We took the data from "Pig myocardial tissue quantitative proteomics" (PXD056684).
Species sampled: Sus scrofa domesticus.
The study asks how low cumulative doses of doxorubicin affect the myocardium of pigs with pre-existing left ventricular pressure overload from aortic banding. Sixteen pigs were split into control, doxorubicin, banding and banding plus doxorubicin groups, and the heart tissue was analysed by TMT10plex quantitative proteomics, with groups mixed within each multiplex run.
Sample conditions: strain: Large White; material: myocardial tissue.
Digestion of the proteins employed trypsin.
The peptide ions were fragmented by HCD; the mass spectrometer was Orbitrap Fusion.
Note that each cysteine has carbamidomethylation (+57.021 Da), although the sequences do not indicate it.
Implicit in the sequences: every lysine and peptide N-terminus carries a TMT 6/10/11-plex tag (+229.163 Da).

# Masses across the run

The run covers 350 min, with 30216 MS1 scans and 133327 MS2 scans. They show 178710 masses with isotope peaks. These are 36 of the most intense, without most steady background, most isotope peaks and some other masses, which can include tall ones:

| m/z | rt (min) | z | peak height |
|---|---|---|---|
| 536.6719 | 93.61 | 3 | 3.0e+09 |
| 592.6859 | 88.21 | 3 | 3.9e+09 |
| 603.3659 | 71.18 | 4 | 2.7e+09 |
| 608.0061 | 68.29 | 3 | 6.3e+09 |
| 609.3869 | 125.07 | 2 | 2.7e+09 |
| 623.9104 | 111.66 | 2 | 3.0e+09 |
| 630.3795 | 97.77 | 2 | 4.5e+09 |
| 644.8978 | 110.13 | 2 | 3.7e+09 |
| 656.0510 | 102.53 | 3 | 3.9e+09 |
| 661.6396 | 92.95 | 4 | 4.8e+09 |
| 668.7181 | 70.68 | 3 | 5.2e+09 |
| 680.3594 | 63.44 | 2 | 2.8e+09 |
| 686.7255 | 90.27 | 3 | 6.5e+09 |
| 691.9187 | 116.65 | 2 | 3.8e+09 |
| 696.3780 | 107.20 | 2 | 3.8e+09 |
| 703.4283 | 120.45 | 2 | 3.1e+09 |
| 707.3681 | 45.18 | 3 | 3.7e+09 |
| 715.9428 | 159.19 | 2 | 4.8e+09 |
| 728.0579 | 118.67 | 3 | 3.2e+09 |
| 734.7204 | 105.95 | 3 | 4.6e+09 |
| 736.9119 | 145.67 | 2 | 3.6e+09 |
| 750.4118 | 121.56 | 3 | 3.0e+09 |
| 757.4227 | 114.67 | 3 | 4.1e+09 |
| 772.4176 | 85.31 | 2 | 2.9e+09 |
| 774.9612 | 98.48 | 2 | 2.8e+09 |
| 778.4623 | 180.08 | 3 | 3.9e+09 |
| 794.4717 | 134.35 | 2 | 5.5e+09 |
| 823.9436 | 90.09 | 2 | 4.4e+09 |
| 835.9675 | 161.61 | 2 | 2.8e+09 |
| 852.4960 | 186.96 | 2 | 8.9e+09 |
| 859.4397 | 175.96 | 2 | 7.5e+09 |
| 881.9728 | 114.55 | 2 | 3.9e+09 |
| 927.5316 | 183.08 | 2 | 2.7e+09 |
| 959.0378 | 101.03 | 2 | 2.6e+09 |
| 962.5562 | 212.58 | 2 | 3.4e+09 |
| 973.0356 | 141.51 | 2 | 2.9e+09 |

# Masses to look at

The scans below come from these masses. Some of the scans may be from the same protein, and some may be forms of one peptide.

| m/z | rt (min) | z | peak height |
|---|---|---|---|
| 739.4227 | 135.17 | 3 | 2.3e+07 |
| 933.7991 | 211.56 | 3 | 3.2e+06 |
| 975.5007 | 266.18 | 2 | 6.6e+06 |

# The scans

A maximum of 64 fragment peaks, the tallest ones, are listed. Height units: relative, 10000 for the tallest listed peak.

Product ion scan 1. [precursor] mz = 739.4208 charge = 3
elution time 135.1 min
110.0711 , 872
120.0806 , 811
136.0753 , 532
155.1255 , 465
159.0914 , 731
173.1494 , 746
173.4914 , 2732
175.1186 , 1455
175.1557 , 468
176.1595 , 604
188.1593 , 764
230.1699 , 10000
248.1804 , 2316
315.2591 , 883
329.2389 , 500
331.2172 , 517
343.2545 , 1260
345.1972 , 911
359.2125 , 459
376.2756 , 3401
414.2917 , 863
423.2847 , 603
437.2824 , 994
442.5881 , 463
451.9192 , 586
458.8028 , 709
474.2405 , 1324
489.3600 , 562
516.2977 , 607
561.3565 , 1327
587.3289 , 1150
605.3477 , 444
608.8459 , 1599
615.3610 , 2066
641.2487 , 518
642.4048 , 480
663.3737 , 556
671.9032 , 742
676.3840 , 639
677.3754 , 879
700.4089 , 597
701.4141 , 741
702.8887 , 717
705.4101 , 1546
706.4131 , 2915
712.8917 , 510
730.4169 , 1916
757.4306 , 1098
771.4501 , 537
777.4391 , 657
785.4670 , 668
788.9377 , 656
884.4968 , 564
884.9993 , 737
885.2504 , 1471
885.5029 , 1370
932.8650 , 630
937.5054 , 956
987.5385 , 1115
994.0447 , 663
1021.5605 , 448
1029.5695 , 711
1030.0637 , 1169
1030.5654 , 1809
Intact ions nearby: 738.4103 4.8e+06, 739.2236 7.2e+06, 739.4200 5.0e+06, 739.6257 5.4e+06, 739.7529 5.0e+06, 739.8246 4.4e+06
Suggested sequence: IAVEDKDLINTANWR
Estimated confidence: 0.99
From: Desmocollin 2 (DSC2, A0A8D1HXR8)
Assignments: 230.17 (intact tag), 615.36 (b7(2+)), 730.42 (y10(2+)), 175.12 (y1), 343.25 (b1), 987.54 (y8), 757.43 (b5), 937.51 (y14(2+)), 315.26 (a1), 414.29 (b2), 671.90 (b8(2+)), 159.09 (imm W), 785.47 (b10(2+)), 642.40 (b4)

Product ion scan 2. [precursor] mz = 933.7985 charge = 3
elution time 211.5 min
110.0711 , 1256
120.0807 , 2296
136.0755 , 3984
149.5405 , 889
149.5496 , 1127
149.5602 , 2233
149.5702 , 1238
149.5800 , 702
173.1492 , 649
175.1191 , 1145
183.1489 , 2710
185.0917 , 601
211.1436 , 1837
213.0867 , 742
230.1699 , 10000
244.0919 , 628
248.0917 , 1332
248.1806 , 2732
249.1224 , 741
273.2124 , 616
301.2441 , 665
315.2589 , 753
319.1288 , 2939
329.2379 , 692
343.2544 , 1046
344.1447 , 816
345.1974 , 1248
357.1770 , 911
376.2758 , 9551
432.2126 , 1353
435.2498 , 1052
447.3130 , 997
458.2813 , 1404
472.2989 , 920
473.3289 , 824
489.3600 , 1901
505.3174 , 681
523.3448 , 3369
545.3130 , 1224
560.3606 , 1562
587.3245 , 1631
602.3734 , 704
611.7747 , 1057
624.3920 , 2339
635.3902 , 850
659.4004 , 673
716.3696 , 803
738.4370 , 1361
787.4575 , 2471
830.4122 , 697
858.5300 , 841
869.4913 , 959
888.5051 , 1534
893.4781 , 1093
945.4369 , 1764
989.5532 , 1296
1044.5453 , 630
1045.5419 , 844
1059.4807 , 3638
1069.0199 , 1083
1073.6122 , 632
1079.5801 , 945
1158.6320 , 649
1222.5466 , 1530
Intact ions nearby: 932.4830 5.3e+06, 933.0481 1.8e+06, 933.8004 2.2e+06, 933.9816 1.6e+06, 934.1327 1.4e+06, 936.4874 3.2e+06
Suggested sequence: IEDENDNYPIFTETTYTFK isolated at M+1
Estimated confidence: 0.99
From: Desmocollin 2 (DSC2, A0A8D1HXR8)
Assignments: 230.17 (intact tag), 376.28 (y1), 136.08 (imm Y), 1059.48 (b7), 523.34 (y2), 787.46 (y4), 624.39 (y3), 120.08 (imm F), 945.44 (b6), 587.32 (b3), 888.51 (y5), 1222.55 (b8), 989.55 (y6), 343.25 (b1), 472.30 (b2), 716.37 (b4), 315.26 (a1), 830.41 (b5)

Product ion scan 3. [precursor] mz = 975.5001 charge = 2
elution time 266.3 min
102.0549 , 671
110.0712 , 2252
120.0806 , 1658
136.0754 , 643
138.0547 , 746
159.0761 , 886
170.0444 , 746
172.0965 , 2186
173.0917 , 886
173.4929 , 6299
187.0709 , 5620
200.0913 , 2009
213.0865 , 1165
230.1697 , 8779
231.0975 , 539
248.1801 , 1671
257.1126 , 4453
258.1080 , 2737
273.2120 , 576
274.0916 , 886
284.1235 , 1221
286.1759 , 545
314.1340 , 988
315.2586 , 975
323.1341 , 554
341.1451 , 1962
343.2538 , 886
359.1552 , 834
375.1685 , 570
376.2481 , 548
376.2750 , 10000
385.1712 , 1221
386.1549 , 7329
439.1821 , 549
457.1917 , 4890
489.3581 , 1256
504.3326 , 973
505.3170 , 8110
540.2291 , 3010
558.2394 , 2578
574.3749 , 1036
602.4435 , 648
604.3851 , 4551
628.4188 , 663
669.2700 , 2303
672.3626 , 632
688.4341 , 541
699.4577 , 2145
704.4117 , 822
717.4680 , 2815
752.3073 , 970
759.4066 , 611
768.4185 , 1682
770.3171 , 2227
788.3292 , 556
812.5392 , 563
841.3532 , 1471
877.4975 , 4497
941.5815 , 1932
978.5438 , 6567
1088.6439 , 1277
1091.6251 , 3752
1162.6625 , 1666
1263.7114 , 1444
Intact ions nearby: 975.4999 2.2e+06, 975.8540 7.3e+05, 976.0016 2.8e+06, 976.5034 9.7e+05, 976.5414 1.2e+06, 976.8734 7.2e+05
Suggested sequence: no peptide assigned

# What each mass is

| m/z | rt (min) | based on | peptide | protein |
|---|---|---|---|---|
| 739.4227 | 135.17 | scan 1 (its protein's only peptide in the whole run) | IAVEDKDLINTANWR | DSC2 (rests on one peptide) |
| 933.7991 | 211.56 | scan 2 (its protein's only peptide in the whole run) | IEDENDNYPIFTETTYTFK isolated at M+1 | DSC2 (rests on one peptide) |
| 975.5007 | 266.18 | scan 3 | unknown | - |

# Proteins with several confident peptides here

- Scans 1 and 2: 2 peptides of Desmocollin 2 (DSC2, A0A8D1HXR8). These scans cover residues 233-251 and 376-390 of its 911 residues.